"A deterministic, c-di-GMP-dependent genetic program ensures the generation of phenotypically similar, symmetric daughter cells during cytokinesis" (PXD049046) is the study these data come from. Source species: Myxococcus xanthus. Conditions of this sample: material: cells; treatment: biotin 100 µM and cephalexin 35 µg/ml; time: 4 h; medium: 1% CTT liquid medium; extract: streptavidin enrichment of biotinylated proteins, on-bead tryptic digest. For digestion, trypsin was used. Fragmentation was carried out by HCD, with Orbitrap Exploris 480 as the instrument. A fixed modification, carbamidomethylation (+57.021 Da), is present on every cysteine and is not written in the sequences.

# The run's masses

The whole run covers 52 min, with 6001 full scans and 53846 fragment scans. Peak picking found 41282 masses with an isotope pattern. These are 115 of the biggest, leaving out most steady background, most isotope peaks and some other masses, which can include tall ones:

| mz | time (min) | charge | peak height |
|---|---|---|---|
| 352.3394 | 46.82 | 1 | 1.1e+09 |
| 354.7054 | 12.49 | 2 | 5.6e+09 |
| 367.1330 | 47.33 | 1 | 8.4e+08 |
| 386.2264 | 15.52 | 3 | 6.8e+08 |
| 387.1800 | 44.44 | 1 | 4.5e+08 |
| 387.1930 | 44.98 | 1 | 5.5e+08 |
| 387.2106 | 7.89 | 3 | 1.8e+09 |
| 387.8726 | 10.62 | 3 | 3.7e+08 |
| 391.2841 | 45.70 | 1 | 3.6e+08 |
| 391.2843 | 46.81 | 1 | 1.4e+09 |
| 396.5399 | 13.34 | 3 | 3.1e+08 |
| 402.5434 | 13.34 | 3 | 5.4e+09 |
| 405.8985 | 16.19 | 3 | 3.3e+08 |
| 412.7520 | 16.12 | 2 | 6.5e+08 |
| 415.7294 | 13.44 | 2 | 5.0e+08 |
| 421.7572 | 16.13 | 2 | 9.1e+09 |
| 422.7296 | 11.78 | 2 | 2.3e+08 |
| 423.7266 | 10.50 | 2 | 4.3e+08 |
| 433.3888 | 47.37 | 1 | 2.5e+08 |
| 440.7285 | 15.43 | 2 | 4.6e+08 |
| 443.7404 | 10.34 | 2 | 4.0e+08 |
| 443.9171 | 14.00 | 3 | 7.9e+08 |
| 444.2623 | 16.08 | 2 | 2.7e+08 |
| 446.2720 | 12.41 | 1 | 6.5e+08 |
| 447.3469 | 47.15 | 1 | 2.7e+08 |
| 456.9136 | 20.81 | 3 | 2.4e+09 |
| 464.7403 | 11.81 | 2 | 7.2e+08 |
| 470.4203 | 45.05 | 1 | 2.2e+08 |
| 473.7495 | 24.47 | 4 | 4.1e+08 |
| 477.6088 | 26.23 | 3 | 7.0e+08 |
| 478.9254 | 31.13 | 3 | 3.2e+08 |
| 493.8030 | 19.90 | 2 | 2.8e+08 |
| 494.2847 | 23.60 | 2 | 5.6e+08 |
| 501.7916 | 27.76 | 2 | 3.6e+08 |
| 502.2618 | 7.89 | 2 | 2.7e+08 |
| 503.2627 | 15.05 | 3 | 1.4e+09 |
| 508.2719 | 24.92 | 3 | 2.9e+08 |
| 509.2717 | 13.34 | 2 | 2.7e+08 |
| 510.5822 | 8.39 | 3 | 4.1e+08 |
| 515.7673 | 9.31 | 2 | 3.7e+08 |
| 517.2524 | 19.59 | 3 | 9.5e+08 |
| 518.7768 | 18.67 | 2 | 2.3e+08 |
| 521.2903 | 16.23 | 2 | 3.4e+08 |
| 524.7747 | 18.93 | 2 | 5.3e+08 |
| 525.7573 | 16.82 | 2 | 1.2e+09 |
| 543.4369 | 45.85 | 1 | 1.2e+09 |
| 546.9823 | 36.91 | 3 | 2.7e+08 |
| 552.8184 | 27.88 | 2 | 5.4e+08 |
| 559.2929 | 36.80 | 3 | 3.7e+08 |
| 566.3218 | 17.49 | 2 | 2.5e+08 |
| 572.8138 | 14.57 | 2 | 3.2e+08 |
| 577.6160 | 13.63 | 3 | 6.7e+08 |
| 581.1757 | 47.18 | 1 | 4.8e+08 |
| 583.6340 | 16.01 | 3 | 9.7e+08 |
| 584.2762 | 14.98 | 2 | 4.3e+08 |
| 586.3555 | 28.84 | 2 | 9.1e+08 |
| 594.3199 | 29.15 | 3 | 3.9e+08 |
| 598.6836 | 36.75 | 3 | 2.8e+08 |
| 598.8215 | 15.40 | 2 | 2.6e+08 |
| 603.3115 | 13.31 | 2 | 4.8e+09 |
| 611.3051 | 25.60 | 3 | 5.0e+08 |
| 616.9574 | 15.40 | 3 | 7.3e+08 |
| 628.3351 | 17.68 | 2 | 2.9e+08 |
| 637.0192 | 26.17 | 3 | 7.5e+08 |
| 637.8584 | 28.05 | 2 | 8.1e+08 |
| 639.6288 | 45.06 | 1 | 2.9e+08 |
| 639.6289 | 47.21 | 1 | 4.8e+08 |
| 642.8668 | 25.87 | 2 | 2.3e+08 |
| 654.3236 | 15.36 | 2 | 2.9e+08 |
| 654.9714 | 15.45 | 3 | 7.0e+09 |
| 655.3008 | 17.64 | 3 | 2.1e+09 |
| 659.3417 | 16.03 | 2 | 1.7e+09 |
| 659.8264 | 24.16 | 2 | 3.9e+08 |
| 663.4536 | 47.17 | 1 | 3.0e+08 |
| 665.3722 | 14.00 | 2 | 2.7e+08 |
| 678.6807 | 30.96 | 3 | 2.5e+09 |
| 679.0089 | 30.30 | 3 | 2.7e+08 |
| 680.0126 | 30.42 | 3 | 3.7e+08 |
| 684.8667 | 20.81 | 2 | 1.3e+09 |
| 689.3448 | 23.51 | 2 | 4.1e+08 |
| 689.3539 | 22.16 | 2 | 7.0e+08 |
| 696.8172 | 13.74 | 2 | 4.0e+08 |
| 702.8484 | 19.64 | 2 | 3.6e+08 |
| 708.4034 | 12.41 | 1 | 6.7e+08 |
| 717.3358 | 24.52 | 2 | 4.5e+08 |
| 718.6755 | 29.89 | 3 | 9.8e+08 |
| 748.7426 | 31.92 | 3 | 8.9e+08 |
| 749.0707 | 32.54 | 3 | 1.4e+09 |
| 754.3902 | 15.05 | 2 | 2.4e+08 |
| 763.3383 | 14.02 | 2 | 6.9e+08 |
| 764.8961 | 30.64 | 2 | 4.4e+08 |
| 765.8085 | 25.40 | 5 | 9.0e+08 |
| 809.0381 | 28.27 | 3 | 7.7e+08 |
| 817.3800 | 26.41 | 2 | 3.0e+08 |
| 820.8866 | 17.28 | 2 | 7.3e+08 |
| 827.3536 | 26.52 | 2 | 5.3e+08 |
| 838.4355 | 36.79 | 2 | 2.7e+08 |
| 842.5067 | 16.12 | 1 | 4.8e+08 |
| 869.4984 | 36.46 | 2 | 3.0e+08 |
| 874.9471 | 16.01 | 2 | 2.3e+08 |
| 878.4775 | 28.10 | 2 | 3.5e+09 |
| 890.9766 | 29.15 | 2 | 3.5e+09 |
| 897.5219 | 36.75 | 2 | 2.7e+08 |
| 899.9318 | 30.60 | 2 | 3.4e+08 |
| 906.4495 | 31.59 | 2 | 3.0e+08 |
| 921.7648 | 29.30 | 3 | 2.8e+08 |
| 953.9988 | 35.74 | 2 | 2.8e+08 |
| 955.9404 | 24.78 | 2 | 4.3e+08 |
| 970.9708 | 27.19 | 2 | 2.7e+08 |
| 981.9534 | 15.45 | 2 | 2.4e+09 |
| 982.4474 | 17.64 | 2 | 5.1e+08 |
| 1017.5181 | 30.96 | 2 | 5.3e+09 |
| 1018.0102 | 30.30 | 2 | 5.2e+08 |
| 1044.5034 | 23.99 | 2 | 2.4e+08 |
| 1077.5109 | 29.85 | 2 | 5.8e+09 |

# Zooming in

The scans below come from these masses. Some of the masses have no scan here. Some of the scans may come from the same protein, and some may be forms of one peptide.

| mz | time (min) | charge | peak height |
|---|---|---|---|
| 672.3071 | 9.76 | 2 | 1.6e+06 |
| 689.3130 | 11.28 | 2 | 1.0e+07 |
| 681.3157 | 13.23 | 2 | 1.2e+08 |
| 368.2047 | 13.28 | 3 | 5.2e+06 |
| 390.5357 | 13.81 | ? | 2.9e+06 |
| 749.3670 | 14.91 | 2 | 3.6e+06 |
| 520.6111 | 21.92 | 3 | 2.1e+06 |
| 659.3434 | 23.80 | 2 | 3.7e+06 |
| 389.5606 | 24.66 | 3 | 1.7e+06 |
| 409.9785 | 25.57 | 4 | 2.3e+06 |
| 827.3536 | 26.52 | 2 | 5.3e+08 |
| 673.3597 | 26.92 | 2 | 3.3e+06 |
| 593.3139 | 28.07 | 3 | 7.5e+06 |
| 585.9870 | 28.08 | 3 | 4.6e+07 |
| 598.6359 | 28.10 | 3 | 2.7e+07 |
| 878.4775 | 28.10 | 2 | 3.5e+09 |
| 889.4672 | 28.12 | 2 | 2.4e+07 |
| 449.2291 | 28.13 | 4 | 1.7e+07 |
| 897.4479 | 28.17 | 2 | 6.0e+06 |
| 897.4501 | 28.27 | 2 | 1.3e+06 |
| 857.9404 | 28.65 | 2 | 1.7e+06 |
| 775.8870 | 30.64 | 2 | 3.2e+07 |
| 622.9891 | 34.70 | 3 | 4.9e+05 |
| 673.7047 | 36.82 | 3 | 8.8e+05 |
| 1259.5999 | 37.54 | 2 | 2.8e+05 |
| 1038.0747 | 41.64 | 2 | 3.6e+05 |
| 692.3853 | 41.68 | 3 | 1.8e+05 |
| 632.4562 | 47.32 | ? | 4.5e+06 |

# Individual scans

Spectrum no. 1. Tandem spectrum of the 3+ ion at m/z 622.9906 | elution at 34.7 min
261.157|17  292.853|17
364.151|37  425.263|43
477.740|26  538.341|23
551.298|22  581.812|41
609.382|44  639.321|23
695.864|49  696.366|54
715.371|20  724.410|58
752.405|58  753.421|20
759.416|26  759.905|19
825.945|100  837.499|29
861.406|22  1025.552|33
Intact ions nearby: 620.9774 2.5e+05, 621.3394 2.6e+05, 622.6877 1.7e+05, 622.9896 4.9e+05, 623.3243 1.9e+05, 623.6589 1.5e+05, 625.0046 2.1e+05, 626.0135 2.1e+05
Possible identities:
1. SEFLLDHGMIDAIIHR [high]
Explained peaks:
364.151  b(3)
425.263  y(3)
538.341  y(4)
581.812  y(10)^2
609.382  y(5)
639.321  y(11)^2
695.864  y(12)^2
696.366  y(12)^2 13C
724.410  y(6)
752.405  y(13)^2
825.945  y(14)^2
837.499  y(7)
1025.552  y(9)

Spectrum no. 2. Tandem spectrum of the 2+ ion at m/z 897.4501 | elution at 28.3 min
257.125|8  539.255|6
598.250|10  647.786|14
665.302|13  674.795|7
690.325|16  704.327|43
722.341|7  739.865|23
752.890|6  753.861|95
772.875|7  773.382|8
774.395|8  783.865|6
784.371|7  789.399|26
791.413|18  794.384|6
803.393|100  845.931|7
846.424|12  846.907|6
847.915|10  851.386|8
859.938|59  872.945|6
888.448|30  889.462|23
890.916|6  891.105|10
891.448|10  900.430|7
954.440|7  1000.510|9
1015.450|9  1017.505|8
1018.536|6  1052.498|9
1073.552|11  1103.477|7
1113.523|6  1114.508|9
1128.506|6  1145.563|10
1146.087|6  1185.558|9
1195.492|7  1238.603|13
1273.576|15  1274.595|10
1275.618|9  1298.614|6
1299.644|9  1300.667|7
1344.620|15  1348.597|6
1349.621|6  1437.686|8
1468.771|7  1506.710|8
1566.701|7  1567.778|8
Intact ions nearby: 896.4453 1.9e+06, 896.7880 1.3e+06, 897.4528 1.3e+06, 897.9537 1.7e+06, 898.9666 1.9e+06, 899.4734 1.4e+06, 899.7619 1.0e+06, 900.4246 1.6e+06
Possible identities:
1. VKEAQSVNEGDVLVVLG and a calcium ion in place of two protons (+37.947 Da), position not fixed by the fragments [fairly high]
Explained peaks:
598.250  b(11)^2
647.786  b(12)^2
704.327  b(13)^2
753.861  b(14)^2
794.384  b(15)-18^2
803.393  b(15)^2
847.915  y(16)^2
859.938  b(16)^2
888.448  precursor-18^2
1052.498  y(10)
1195.492  b(11)
1238.603  y(12)
1349.621  y(13)-17
1437.686  y(14)
1506.710  b(14)

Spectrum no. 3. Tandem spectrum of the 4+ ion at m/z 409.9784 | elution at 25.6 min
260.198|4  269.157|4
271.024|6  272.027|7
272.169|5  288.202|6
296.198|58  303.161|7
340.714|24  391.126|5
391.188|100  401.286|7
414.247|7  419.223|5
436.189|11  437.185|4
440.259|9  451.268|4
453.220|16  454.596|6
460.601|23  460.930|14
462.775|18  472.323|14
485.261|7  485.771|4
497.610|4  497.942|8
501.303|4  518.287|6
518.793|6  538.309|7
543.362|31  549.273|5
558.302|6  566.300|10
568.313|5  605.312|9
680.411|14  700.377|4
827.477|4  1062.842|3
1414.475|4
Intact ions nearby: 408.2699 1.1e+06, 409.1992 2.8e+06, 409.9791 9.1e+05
Possible identities:
1. EQGRLEPFHAALLR [high]
Explained peaks:
288.202  y(2)
340.714  y(6)^2
401.286  y(3)
414.247  y(7)^2
453.220  b(4)-18
460.601  y(12)^3
462.775  y(8)^2
472.323  y(4)
518.287  y(9)-18^2
518.793  y(9)-18^2 13C
543.362  y(5)
566.300  b(5)-18
680.411  y(6)
827.477  y(7)

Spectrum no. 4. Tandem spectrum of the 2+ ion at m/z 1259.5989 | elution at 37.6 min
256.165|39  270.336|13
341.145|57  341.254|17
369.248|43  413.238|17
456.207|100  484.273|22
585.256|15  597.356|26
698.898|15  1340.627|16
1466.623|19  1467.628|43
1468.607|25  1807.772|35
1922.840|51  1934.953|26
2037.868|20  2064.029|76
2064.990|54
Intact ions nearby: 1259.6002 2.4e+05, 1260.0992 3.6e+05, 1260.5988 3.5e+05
Possible identities:
1. LAALLDPDSFEEFDKELEPQDP [low]
Explained peaks:
256.165  b(3)
341.145  y(3)-18
341.254  a(4)
369.248  b(4)
413.238  ALLD internal
456.207  y(4)
597.356  b(6)

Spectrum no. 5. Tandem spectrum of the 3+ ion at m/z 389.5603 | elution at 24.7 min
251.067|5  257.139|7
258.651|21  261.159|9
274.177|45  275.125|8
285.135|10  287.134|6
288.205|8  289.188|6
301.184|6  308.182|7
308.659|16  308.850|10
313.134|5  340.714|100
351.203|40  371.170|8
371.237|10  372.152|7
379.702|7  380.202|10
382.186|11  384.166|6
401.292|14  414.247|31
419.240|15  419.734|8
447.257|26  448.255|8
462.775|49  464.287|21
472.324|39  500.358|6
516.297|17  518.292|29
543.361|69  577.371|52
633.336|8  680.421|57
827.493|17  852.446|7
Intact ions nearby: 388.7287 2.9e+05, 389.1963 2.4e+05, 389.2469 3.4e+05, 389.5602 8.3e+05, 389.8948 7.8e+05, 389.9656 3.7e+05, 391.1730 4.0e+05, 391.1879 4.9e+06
Compared with scan 3, the neutral mass is about 470.23 Da lighter. Recurring here: that scan's y(2), y(4), y(5), y(6), y(6)^2, y(7), y(7)^2 and y(8)^2.
Possible identities:
1. LEPFHAALLR [high]
Explained peaks:
257.139  FH-28 internal
285.135  FH internal
288.205  y(2)
308.850  y(8)^3
340.714  y(6)^2
382.186  PFH internal
414.247  y(7)^2
462.775  y(8)^2
472.324  y(4)
518.292  y(9)-18^2
543.361  y(5)
680.421  y(6)
827.493  y(7)

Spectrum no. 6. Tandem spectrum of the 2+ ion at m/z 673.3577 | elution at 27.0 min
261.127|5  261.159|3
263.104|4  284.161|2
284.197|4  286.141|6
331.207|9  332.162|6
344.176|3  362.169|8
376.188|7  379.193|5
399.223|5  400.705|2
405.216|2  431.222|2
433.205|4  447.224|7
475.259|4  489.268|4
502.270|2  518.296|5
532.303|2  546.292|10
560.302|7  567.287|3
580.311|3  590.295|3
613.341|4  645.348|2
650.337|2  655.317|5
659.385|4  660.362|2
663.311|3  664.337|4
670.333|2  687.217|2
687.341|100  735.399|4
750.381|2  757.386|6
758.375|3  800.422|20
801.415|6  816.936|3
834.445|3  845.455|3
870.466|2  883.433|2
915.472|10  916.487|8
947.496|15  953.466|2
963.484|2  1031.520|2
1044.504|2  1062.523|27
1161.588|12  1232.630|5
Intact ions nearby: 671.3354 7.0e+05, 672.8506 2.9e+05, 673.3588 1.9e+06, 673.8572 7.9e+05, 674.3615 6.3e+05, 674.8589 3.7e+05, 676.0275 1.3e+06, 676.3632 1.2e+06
Possible identities:
1. IAVDFLPSGDGVR [high]
Explained peaks:
261.159  FL internal
263.104  DF internal
284.197  b(3)
286.141  AVD internal
331.207  y(3)
344.176  y(7)^2
362.169  VDF internal
376.188  DFL internal
399.223  b(4)
433.205  AVDF internal
475.259  VDFL internal
518.296  a(5)
546.292  b(5)
590.295  y(6)
659.385  b(6)
687.341  y(7)
800.422  y(8)
947.496  y(9)
1044.504  y(10)-18
1062.523  y(10)
1161.588  y(11)
1232.630  y(12)

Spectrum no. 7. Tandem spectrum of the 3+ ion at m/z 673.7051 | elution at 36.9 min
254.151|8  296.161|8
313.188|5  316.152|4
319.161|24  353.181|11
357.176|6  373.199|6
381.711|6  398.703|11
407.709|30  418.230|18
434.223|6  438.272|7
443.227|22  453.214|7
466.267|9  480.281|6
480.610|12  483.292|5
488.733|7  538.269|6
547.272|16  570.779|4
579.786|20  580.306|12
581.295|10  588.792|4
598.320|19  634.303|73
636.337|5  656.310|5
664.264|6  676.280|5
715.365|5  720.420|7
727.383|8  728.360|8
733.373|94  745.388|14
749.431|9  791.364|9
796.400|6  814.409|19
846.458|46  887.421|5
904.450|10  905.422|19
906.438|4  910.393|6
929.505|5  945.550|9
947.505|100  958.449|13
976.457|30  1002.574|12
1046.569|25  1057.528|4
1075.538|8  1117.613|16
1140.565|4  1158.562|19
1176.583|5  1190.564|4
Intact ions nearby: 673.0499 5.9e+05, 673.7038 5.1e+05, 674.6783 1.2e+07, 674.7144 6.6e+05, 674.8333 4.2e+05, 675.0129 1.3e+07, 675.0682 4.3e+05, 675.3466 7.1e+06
Possible identities:
1. EHPAIGDAIIGPVSFLGAVR [fairly high]
Explained peaks:
749.431  y(7)
791.364  b(8)
904.450  b(9)
945.550  y(9)
1002.574  y(10)
Likely interfering peptide: QLAGLDFCAVTLVSEVDGK (3+), giving b(3) 313.188, y(3) 319.161, y(4) 418.230, b(5) 483.292, y(5) 547.272, b(6) 598.320, y(6) 634.303, y(7) 733.373, b(7) 745.388, y(8) 846.458, b(8) 905.422, y(9) 947.505, b(9) 976.457, y(10) 1046.569, y(11) 1117.613

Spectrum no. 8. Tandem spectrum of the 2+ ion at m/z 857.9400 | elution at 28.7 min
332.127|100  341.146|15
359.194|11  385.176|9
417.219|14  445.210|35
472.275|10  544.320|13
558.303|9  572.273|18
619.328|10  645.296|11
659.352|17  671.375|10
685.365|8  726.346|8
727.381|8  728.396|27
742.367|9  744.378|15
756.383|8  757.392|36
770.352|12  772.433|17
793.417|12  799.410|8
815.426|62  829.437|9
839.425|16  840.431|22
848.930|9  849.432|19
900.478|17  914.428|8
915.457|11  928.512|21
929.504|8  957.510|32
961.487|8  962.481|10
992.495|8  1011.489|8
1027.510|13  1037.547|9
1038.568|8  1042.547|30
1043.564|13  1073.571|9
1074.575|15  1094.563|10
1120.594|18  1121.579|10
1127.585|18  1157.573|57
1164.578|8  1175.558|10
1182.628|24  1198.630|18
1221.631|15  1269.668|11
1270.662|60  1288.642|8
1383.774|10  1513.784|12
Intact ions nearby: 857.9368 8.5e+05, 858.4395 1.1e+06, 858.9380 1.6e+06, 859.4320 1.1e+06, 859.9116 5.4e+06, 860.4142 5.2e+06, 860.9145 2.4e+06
Possible identities:
1. AMEILDNLSGAQLDPK [high]
Explained peaks:
332.127  b(3)
359.194  y(3)
417.219  a(4)
445.210  b(4)
472.275  y(4)
558.303  b(5)
671.375  y(6)
728.396  y(7)
770.352  b(7)-17
815.426  y(8)
848.930  precursor-18^2
849.432  precursor-17^2
928.512  y(9)
1042.547  y(10)
1157.573  y(11)
1270.662  y(12)
1383.774  y(13)

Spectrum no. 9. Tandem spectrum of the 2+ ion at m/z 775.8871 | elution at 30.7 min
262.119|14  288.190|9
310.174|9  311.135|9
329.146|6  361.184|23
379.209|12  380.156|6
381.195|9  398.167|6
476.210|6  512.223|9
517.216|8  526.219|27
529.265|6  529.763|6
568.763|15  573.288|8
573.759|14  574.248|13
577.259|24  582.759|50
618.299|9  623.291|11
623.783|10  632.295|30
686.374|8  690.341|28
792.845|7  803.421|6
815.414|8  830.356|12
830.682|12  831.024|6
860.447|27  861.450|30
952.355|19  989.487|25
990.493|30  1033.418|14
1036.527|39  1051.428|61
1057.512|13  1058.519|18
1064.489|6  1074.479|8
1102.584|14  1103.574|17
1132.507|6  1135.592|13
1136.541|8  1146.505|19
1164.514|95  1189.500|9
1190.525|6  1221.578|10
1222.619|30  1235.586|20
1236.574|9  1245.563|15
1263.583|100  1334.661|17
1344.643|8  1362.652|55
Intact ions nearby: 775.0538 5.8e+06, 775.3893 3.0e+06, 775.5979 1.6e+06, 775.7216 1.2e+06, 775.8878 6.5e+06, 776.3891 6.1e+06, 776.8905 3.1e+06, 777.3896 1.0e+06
Possible identities:
1. EAQSVNEGDVLVVLG + a sodium ion in place of a proton (+21.982 Da) (site open) [fairly high]
Explained peaks:
288.190  y(3)
311.135  b(3)-18
329.146  b(3)
398.167  b(4)-18
952.355  b(9)
1033.418  b(10)-18
1036.527  y(10)
1051.428  b(10)
1135.592  y(11)
1146.505  b(11)-18
1164.514  b(11)
1222.619  y(12)
1235.586  a(12)
1245.563  b(12)-18
1263.583  b(12)
1334.661  a(13)
1344.643  b(13)-18
1362.652  b(13)

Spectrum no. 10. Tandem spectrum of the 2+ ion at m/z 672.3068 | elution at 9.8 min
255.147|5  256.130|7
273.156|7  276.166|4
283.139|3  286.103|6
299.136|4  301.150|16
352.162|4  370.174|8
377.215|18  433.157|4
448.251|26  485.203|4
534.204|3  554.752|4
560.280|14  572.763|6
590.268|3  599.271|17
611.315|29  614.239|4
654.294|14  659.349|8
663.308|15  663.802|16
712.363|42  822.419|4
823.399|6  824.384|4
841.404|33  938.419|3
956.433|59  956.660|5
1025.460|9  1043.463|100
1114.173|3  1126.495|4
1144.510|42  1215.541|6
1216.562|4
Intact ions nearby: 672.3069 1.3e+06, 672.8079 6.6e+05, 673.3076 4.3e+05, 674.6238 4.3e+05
Possible identities:
1. GAATSDETYATTR [high]
Explained peaks:
273.156  a(4)
276.166  y(2)
283.139  b(4)-18
301.150  b(4)
370.174  b(5)-18
377.215  y(3)
433.157  TSDE internal
448.251  y(4)
485.203  b(6)-18
572.763  y(10)^2
599.271  y(11)-18^2
611.315  y(5)
614.239  b(7)-18
663.308  precursor-18^2
712.363  y(6)
823.399  y(7)-18
824.384  y(7)-17
841.404  y(7)
938.419  y(8)-18
956.433  y(8)
1025.460  y(9)-18
1043.463  y(9)
1126.495  y(10)-18
1144.510  y(10)
1215.541  y(11)

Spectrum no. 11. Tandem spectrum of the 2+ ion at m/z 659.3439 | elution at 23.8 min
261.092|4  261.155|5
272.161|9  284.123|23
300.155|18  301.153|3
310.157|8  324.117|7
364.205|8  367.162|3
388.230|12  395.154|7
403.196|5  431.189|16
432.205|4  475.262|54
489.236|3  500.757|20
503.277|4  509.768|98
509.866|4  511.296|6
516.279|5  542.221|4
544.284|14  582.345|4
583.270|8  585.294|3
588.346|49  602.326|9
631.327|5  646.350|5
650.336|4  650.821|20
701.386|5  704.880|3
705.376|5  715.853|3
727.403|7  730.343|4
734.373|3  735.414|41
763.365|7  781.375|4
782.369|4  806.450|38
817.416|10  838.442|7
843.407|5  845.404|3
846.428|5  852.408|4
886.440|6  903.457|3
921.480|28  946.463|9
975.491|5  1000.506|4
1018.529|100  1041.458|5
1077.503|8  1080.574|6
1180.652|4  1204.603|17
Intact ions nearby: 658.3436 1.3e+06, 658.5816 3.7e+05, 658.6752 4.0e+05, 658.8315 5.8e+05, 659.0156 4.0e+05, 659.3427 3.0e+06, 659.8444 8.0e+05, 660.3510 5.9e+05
Possible identities:
1. LGEPDAFISGVGR [high]
Explained peaks:
272.161  a(3)
284.123  GEP internal
300.155  b(3)
301.153  SGVG internal
388.230  y(4)
431.189  PDAF internal
475.262  y(5)
509.768  y(10)^2
583.270  b(6)
588.346  y(6)
650.336  precursor-18^2
730.343  b(7)
735.414  y(7)
806.450  y(8)
921.480  y(9)
1018.529  y(10)
1204.603  y(12)

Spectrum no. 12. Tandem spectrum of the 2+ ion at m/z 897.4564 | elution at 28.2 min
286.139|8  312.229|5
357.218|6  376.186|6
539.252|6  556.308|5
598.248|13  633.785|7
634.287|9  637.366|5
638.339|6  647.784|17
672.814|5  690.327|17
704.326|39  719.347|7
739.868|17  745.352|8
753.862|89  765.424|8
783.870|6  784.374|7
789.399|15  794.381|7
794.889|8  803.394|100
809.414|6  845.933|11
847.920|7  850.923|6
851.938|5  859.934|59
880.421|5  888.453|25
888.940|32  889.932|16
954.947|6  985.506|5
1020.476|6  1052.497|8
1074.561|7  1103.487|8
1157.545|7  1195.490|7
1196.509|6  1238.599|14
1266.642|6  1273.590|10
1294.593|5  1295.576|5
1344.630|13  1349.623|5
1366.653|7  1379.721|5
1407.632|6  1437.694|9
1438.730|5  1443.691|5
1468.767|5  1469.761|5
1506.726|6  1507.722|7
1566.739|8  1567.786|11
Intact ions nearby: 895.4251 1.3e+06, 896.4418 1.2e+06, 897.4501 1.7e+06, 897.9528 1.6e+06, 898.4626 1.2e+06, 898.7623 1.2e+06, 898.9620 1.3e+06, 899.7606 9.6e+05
The same precursor as scan 2 and at about the same time. A modification may sit on another residue here, which would move the fragments between the two sites. Recurring here: that scan's b(14), b(14)^2, b(15)^2, b(16)^2, y(10), y(12), y(14) and y(16)^2.
Possible identities:
1. VKEAQSVNEGDVLVVLG plus a potassium ion in place of a proton (+37.956 Da), site not determined [fairly high]
Explained peaks:
312.229  VLV internal
556.308  b(5)
598.248  b(11)^2
647.784  b(12)^2
704.326  b(13)^2
745.352  b(14)-17^2
753.862  b(14)^2
794.381  b(15)-18^2
794.889  b(15)-17^2
803.394  b(15)^2
809.414  y(8)
847.920  y(16)^2
850.923  b(16)-18^2
859.934  b(16)^2
888.453  precursor-18^2
888.940  precursor-17^2
1052.497  y(10)
1195.490  b(11)
1238.599  y(12)
1349.623  y(13)-17
1366.653  y(13)
1407.632  b(13)
1437.694  y(14)
1506.726  b(14)
1507.722  b(14) 13C
1566.739  y(15)

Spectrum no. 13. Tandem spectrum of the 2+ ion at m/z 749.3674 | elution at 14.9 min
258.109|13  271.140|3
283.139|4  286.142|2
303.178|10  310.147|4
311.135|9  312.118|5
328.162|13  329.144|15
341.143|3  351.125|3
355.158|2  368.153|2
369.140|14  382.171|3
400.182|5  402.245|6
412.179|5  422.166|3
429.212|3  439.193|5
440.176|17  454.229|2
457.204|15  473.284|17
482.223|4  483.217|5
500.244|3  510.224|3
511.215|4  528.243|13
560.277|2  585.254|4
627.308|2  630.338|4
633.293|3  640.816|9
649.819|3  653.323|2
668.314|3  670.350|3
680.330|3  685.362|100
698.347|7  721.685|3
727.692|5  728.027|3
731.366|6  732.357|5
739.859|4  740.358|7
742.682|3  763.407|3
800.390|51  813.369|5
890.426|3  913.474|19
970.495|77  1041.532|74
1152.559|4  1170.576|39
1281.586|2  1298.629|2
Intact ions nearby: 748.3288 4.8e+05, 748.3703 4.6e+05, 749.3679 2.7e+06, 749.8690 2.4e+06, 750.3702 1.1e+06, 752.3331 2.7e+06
Possible identities:
1. GAAQEAGLDPDAVQR [high]
Explained peaks:
258.109  QE internal
271.140  AAQ internal
303.178  y(2)
310.147  b(4)-18
311.135  b(4)-17
328.162  b(4)
329.144  AQE internal
400.182  AAQE internal
402.245  y(3)
429.212  a(5)
439.193  b(5)-18
440.176  b(5)-17
457.204  b(5)
473.284  y(4)
500.244  a(6)
511.215  b(6)-17
528.243  b(6)
640.816  y(12)-18^2
649.819  y(12)^2
670.350  a(8)
680.330  b(8)-18
685.362  y(6)
698.347  b(8)
740.358  precursor-18^2
800.390  y(7)
813.369  b(9)
913.474  y(8)
970.495  y(9)
1041.532  y(10)
1152.559  y(11)-18
1170.576  y(11)
1298.629  y(12)

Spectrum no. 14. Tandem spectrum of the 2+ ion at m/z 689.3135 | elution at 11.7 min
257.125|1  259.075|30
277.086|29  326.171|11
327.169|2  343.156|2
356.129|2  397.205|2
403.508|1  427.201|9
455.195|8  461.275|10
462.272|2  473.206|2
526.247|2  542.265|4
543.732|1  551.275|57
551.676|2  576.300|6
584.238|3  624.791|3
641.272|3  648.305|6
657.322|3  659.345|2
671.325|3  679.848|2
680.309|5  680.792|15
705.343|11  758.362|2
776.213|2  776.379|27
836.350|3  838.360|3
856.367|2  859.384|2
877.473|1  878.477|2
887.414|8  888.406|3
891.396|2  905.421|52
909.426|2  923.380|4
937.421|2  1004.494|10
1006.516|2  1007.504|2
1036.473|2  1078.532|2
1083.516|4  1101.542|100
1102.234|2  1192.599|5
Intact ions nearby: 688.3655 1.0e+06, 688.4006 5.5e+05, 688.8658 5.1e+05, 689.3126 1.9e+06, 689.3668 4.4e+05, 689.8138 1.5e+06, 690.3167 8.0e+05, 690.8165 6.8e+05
Possible identities:
1. EM[+15.9949]PVEAEDGGTVK [high]
Explained peaks:
259.075  b(2)-18
277.086  b(2)
326.171  PVE internal
356.129  b(3)-18
397.205  PVEA internal
455.195  b(4)-18
461.275  y(5)
473.206  b(4)
526.247  PVEAE internal
542.265  y(11)-18^2
551.275  y(11)^2
576.300  y(6)
584.238  b(5)-18
624.791  y(12)^2
680.309  precursor-18^2
705.343  y(7)
758.362  y(8)-18
776.379  y(8)
887.414  y(9)-18
905.421  y(9)
1004.494  y(10)
1101.542  y(11)

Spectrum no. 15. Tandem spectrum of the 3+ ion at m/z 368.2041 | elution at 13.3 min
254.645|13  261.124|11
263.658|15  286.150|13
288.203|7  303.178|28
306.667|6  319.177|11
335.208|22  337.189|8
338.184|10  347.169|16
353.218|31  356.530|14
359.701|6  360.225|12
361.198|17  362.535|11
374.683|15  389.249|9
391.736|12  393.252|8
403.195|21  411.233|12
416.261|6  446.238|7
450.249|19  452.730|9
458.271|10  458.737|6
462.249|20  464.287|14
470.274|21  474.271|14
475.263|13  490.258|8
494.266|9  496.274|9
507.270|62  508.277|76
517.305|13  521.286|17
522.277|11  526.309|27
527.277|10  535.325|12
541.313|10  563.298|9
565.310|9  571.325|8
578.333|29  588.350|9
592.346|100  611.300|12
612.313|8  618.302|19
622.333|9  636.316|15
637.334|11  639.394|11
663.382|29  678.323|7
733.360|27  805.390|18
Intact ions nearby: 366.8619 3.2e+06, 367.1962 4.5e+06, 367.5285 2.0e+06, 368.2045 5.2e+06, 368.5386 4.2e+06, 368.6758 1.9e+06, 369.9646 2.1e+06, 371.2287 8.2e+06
Possible identities:
1. QKLPEGFQR [high]
Explained peaks:
286.150  y(2)-17
303.178  y(2)
353.218  b(3)-17
362.535  precursor-17^3
450.249  y(3)
507.270  y(4)
578.333  b(5)-18
618.302  y(5)-18
636.316  y(5)
733.360  y(6)
Likely interfering peptide: AAGAAFVK (2+), giving y(3) 393.252, y(4) 464.287, y(5) 535.325, y(6) 592.346, y(7) 663.382

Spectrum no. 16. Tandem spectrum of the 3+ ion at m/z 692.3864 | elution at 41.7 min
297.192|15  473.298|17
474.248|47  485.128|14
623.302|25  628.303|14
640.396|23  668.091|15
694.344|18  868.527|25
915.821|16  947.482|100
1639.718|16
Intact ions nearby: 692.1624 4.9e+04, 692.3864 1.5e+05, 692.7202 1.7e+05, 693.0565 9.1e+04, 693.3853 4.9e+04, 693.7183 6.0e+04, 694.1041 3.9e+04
Possible identities:
1. LVLTNVIDFLPGVAPYESK [fairly high]
Explained peaks:
474.248  y(9)^2
623.302  y(5)
640.396  b(6)
694.344  y(6)
868.527  b(8)
947.482  y(9)

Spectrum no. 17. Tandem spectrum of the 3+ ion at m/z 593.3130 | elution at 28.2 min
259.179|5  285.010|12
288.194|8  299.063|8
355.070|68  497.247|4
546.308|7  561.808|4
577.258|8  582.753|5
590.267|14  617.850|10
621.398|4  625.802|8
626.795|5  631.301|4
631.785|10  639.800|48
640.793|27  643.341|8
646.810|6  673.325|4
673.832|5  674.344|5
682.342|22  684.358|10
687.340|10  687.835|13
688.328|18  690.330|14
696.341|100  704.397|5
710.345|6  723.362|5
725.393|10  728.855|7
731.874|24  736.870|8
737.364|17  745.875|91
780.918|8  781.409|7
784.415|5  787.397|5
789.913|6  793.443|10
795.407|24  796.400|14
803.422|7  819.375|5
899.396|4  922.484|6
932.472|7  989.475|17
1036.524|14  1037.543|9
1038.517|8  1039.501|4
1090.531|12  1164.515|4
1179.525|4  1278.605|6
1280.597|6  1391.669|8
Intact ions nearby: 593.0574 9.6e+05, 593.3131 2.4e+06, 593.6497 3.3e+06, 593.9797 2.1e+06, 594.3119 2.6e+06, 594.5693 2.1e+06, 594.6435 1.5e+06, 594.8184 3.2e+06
Compared with scan 9, this peptide measures about 227.16 Da heavier. Recurring here: that scan's y(3) and y(10). Shifted by that mass: scan 9's b(9) to 1179.525 (b(11) here), b(11) to 1391.669 (b(13) here).
Possible identities:
1. VKEAQSVNEGDVLVVLG plus a sodium ion in place of a proton (+21.982 Da), site not determined [fairly high]
Explained peaks:
288.194  y(3)
590.267  b(11)^2
639.800  b(12)^2
643.341  b(6)
687.340  b(13)-18^2
687.835  b(13)-17^2
696.341  b(13)^2
736.870  b(14)-18^2
737.364  b(14)-17^2
745.875  b(14)^2
793.443  y(8)
795.407  b(15)^2
922.484  y(9)
1036.524  y(10)
1179.525  b(11)
1391.669  b(13)

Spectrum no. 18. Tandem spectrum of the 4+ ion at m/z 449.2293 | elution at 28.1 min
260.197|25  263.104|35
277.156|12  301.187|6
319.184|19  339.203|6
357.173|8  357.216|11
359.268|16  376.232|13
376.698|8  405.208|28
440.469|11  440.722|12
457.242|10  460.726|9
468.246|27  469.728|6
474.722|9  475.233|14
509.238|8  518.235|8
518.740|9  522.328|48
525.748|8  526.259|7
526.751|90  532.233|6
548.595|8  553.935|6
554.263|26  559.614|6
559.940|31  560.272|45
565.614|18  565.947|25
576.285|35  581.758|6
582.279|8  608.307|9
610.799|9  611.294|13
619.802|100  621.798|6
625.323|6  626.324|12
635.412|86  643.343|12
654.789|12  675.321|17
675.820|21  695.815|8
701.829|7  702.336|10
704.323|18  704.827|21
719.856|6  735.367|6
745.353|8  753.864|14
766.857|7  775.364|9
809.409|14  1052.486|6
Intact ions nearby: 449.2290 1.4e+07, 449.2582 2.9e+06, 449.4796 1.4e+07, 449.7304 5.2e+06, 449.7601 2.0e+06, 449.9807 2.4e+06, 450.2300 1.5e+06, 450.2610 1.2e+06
Possible identities:
1. VKEAQSVNEGDVLVVLG and a calcium ion in place of two protons (+37.947 Da), position not fixed by the fragments [low]
Explained peaks:
339.203  b(3)-18
357.216  b(3)
625.323  b(6)-18
626.324  b(6)-17
643.343  b(6)
695.815  b(13)-17^2
704.323  b(13)^2
704.827  b(13)^2 13C
745.353  b(14)-17^2
753.864  b(14)^2
809.409  y(8)
1052.486  y(10)

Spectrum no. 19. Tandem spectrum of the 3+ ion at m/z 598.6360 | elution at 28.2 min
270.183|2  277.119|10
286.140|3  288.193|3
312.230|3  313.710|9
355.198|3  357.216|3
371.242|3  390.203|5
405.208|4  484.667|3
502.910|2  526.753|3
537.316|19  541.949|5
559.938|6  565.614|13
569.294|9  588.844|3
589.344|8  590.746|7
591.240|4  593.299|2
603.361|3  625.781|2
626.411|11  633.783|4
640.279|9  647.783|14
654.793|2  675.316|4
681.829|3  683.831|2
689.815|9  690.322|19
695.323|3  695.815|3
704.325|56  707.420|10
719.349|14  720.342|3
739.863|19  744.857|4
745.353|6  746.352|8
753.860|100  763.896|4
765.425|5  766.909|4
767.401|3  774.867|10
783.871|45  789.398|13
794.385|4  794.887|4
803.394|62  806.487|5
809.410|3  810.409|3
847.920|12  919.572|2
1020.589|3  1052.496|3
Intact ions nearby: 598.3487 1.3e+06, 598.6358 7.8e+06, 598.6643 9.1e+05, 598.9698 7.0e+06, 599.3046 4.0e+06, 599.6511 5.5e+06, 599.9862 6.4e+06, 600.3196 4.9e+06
The same neutral mass as scan 2, at another charge and at about the same time. Recurring here: scan 2's b(12)^2, b(13)^2, b(14)^2, b(15)^2, y(10) and y(16)^2.
Possible identities:
1. VKEAQSVNEGDVLVVLG plus a calcium ion in place of two protons (+37.947 Da), site not determined [fairly high]
Explained peaks:
270.183  y(3)-18
288.193  y(3)
312.230  VLV internal
357.216  b(3)
565.614  y(16)^3
647.783  b(12)^2
695.323  b(13)-18^2
695.815  b(13)-17^2
704.325  b(13)^2
744.857  b(14)-18^2
745.353  b(14)-17^2
753.860  b(14)^2
794.385  b(15)-18^2
794.887  b(15)-17^2
803.394  b(15)^2
809.410  y(8)
847.920  y(16)^2
1052.496  y(10)

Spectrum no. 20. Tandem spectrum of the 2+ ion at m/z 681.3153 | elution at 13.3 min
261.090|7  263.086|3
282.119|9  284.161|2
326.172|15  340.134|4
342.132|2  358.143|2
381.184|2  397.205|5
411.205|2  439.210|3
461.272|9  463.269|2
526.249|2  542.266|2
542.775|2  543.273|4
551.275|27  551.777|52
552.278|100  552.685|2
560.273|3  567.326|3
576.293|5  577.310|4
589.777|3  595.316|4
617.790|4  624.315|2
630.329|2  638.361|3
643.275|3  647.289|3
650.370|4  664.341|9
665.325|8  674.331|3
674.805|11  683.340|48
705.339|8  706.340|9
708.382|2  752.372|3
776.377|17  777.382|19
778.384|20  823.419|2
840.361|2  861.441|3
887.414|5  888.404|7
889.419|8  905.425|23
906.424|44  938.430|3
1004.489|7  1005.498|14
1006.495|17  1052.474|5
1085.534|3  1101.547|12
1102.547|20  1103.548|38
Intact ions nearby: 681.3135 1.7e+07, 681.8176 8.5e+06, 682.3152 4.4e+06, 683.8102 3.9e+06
Relative to scan 14, the neutral mass is about 16.00 Da lighter. The peaks in common include scan 14's y(5), y(6), y(7), y(8), y(9), y(10), y(11) and y(11)^2. Moved by the same mass: that scan's b(2) to 261.090.
Possible identities:
1. EMPVEAEDGGTVK [high]
Explained peaks:
261.090  b(2)
326.172  PVE internal
340.134  b(3)-18
358.143  b(3)
397.205  PVEA internal
461.272  y(5)
526.249  PVEAE internal
542.266  y(11)-18^2
551.275  y(11)^2
576.293  y(6)
705.339  y(7)
776.377  y(8)
887.414  y(9)-18
888.404  y(9)-17
905.425  y(9)
1004.489  y(10)
1101.547  y(11)

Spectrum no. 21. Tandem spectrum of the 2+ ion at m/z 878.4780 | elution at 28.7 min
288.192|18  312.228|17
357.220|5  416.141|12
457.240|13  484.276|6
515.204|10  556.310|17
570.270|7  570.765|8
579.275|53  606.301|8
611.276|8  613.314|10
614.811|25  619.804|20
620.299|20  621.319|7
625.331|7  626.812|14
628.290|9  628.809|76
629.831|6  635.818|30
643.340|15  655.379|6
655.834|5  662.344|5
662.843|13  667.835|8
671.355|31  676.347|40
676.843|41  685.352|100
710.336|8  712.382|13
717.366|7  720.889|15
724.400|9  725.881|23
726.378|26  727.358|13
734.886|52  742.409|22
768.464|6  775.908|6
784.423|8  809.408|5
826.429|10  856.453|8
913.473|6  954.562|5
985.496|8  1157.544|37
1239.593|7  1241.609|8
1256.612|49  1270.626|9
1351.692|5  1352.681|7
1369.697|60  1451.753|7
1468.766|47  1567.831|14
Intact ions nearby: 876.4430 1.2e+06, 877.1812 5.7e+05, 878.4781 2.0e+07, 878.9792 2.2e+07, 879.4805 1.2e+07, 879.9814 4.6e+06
Compared with scan 17, the neutral mass is about 21.98 Da lighter. Recurring here: that scan's b(6) and y(3). Shifted by that mass, divided by the ion's charge: scan 17's b(11) to 1157.544, b(11)^2 to 579.275, b(12)^2 to 628.809, b(13) to 1369.697, b(13)^2 to 685.352.
Possible identities:
1. VKEAQSVNEGDVLVVLG [high]
Explained peaks:
288.192  y(3)
312.228  VLV internal
416.141  NEGD internal
457.240  KEAQ internal
556.310  b(5)
570.270  b(11)-18^2
570.765  b(11)-17^2
579.275  b(11)^2
619.804  b(12)-18^2
620.299  b(12)-17^2
625.331  b(6)-18
628.809  b(12)^2
643.340  b(6)
676.347  b(13)-18^2
676.843  b(13)-17^2
685.352  b(13)^2
724.400  b(7)-18
725.881  b(14)-18^2
726.378  b(14)-17^2
734.886  b(14)^2
742.409  b(7)
775.908  b(15)-17^2
784.423  b(15)^2
856.453  b(8)
985.496  b(9)
1157.544  b(11)
1239.593  b(12)-17
1256.612  b(12)
1351.692  b(13)-18
1352.681  b(13)-17
1369.697  b(13)
1468.766  b(14)
1567.831  b(15)

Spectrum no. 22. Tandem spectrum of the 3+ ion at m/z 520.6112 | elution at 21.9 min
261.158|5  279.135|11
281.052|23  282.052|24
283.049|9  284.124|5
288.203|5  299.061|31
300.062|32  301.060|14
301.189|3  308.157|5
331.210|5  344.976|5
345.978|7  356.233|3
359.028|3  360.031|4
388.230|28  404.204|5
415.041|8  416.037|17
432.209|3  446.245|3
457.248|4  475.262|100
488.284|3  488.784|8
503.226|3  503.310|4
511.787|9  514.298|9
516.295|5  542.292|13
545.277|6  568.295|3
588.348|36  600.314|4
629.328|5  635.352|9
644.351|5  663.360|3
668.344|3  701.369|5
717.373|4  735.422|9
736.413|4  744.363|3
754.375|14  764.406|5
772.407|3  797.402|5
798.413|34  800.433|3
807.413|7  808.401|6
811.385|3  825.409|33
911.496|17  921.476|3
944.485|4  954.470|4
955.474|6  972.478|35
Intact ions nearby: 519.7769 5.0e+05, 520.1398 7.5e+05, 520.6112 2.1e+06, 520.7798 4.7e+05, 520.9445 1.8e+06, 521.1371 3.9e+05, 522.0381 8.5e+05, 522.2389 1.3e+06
Compared with scan 11, this peptide measures about 242.14 Da heavier. Recurring here: scan 11's y(4), y(5), y(6), y(7) and y(9). Moved by the same mass: scan 11's b(3) to 542.292 (b(5) here), b(6) to 825.409 (b(8) here), b(7) to 972.478 (b(9) here).
Possible identities:
1. KNLGEPDAFISGVGR [high]
Explained peaks:
261.158  FI internal
284.124  GEP internal
331.210  y(3)
356.233  b(3)
388.230  y(4)
404.204  b(8)-18^2
457.248  y(5)-18
475.262  y(5)
514.298  a(5)
542.292  b(5)
588.348  y(6)
735.422  y(7)
754.375  b(7)
825.409  b(8)
921.476  y(9)
944.485  a(9)
954.470  b(9)-18
972.478  b(9)

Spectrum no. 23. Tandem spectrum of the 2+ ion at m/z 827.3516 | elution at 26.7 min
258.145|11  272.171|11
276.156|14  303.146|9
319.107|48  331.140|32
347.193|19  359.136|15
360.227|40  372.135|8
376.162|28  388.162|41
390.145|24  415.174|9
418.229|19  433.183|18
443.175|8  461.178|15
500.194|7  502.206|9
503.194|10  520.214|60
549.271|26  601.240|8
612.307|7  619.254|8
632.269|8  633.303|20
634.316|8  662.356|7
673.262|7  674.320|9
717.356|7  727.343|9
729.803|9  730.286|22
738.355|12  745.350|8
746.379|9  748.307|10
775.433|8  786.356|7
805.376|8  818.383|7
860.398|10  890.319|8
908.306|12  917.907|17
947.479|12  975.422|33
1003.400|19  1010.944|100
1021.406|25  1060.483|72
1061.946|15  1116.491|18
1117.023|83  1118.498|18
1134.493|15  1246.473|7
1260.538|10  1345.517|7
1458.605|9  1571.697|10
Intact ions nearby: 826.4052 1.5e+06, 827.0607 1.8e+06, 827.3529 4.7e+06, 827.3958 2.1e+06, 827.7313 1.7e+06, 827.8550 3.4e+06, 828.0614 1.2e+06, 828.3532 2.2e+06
Possible identities: no confident match
Several fragments fit a peptide of similar m/z: FVIVADDEDRENEGDLIMAAEK (3+), giving y(2) 276.156, y(3) 347.193, b(3) 360.227, y(4) 418.229, y(5) 549.271, y(6) 662.356, y(7) 775.433

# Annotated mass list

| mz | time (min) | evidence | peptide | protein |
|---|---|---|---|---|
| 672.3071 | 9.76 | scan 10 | GAATSDETYATTR | 3-hydroxybutyryl-CoA dehydrogenase (A0A4Y6CAJ2) |
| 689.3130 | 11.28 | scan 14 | EM[+15.9949]PVEAEDGGTVK | Acetyl-CoA carboxylase biotin carboxyl carrier protein subunit (Q1A7N3) |
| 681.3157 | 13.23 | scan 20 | EMPVEAEDGGTVK | Acetyl-CoA carboxylase biotin carboxyl carrier protein subunit (Q1A7N3) |
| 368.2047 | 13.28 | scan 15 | QKLPEGFQR | accD |
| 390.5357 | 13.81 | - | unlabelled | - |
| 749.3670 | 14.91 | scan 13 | GAAQEAGLDPDAVQR | Thioredoxin domain protein (Q1CY02) |
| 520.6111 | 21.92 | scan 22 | KNLGEPDAFISGVGR | accD |
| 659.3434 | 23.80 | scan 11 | LGEPDAFISGVGR | accD |
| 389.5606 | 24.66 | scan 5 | LEPFHAALLR | Thioredoxin domain protein (Q1CY02) |
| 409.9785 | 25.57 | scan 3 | EQGRLEPFHAALLR | Thioredoxin domain protein (Q1CY02) |
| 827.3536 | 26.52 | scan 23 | unlabelled | - |
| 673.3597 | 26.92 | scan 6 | IAVDFLPSGDGVR | Aha1 domain protein (Q1D8H6) |
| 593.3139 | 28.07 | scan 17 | VKEAQSVNEGDVLVVLG, carrying a sodium ion in place of a proton (+21.982 Da) at an undetermined site | Acetyl-CoA carboxylase biotin carboxyl carrier protein subunit (Q1A7N3) |
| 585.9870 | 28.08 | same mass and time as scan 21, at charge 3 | VKEAQSVNEGDVLVVLG | Acetyl-CoA carboxylase biotin carboxyl carrier protein subunit (Q1A7N3) |
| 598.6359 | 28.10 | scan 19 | VKEAQSVNEGDVLVVLG plus a calcium ion in place of two protons (+37.947 Da), site not determined | Acetyl-CoA carboxylase biotin carboxyl carrier protein subunit (Q1A7N3) |
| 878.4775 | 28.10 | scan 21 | VKEAQSVNEGDVLVVLG | Acetyl-CoA carboxylase biotin carboxyl carrier protein subunit (Q1A7N3) |
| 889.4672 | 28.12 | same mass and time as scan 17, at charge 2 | VKEAQSVNEGDVLVVLG with a sodium ion in place of a proton (+21.982 Da); the site is not settled | Acetyl-CoA carboxylase biotin carboxyl carrier protein subunit (Q1A7N3) |
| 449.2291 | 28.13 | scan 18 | VKEAQSVNEGDVLVVLG with a calcium ion in place of two protons (+37.947 Da); the site is not settled (only a guess) | Acetyl-CoA carboxylase biotin carboxyl carrier protein subunit (Q1A7N3), if the peptide is right |
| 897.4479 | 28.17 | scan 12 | VKEAQSVNEGDVLVVLG plus a potassium ion in place of a proton (+37.956 Da), site not determined | Acetyl-CoA carboxylase biotin carboxyl carrier protein subunit (Q1A7N3) |
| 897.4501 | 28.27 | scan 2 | VKEAQSVNEGDVLVVLG + a calcium ion in place of two protons (+37.947 Da) (site open) | Acetyl-CoA carboxylase biotin carboxyl carrier protein subunit (Q1A7N3) |
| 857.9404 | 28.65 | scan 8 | AMEILDNLSGAQLDPK | Phosphodiesterase (A0AAE6FXU8) |
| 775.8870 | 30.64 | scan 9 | EAQSVNEGDVLVVLG, carrying a sodium ion in place of a proton (+21.982 Da) at an undetermined site | Acetyl-CoA carboxylase biotin carboxyl carrier protein subunit (Q1A7N3) |
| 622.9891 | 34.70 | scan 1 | SEFLLDHGMIDAIIHR | accD |
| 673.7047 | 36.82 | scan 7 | EHPAIGDAIIGPVSFLGAVR | Phosphodiesterase (A0AAE6FXU8) |
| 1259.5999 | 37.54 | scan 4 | LAALLDPDSFEEFDKELEPQDP (uncertain) | accD, if the peptide is right |
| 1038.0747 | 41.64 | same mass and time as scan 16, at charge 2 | LVLTNVIDFLPGVAPYESK | Aha1 domain protein (Q1D8H6) |
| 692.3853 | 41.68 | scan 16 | LVLTNVIDFLPGVAPYESK | Aha1 domain protein (Q1D8H6) |
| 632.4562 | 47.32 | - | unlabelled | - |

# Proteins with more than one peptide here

- Scans 1, 11, 15 and 22: 4 peptides of Acetyl-coenzyme A carboxylase carboxyl transferase subunit beta (accD, Q1D8V2). These scans cover residues 105-119 and 244-268 of its 283 residues. Scan 4 may belong here too.
- Scans 2, 9, 12, 14, 17, 19, 20 and 21: 3 peptides of Acetyl-CoA carboxylase biotin carboxyl carrier protein subunit (BHS09_27985, Q1A7N3). These scans cover residues 38-50 and 54-70 of its 70 residues. Scan 18 may belong here too.
- Scans 3, 5 and 13: 3 peptides of Thioredoxin domain protein (MXAN_6602, Q1CY02). These scans cover residues 113-126 and 143-157 of its 218 residues.
- Scans 6 and 16: 2 peptides of Aha1 domain protein (MXAN_2836, Q1D8H6). These scans cover residues 94-125 of its 158 residues.
- Scans 7 and 8: 2 peptides of Phosphodiesterase (BHS09_09820, A0AAE6FXU8). These scans cover residues 452-471 and 526-541 of its 568 residues.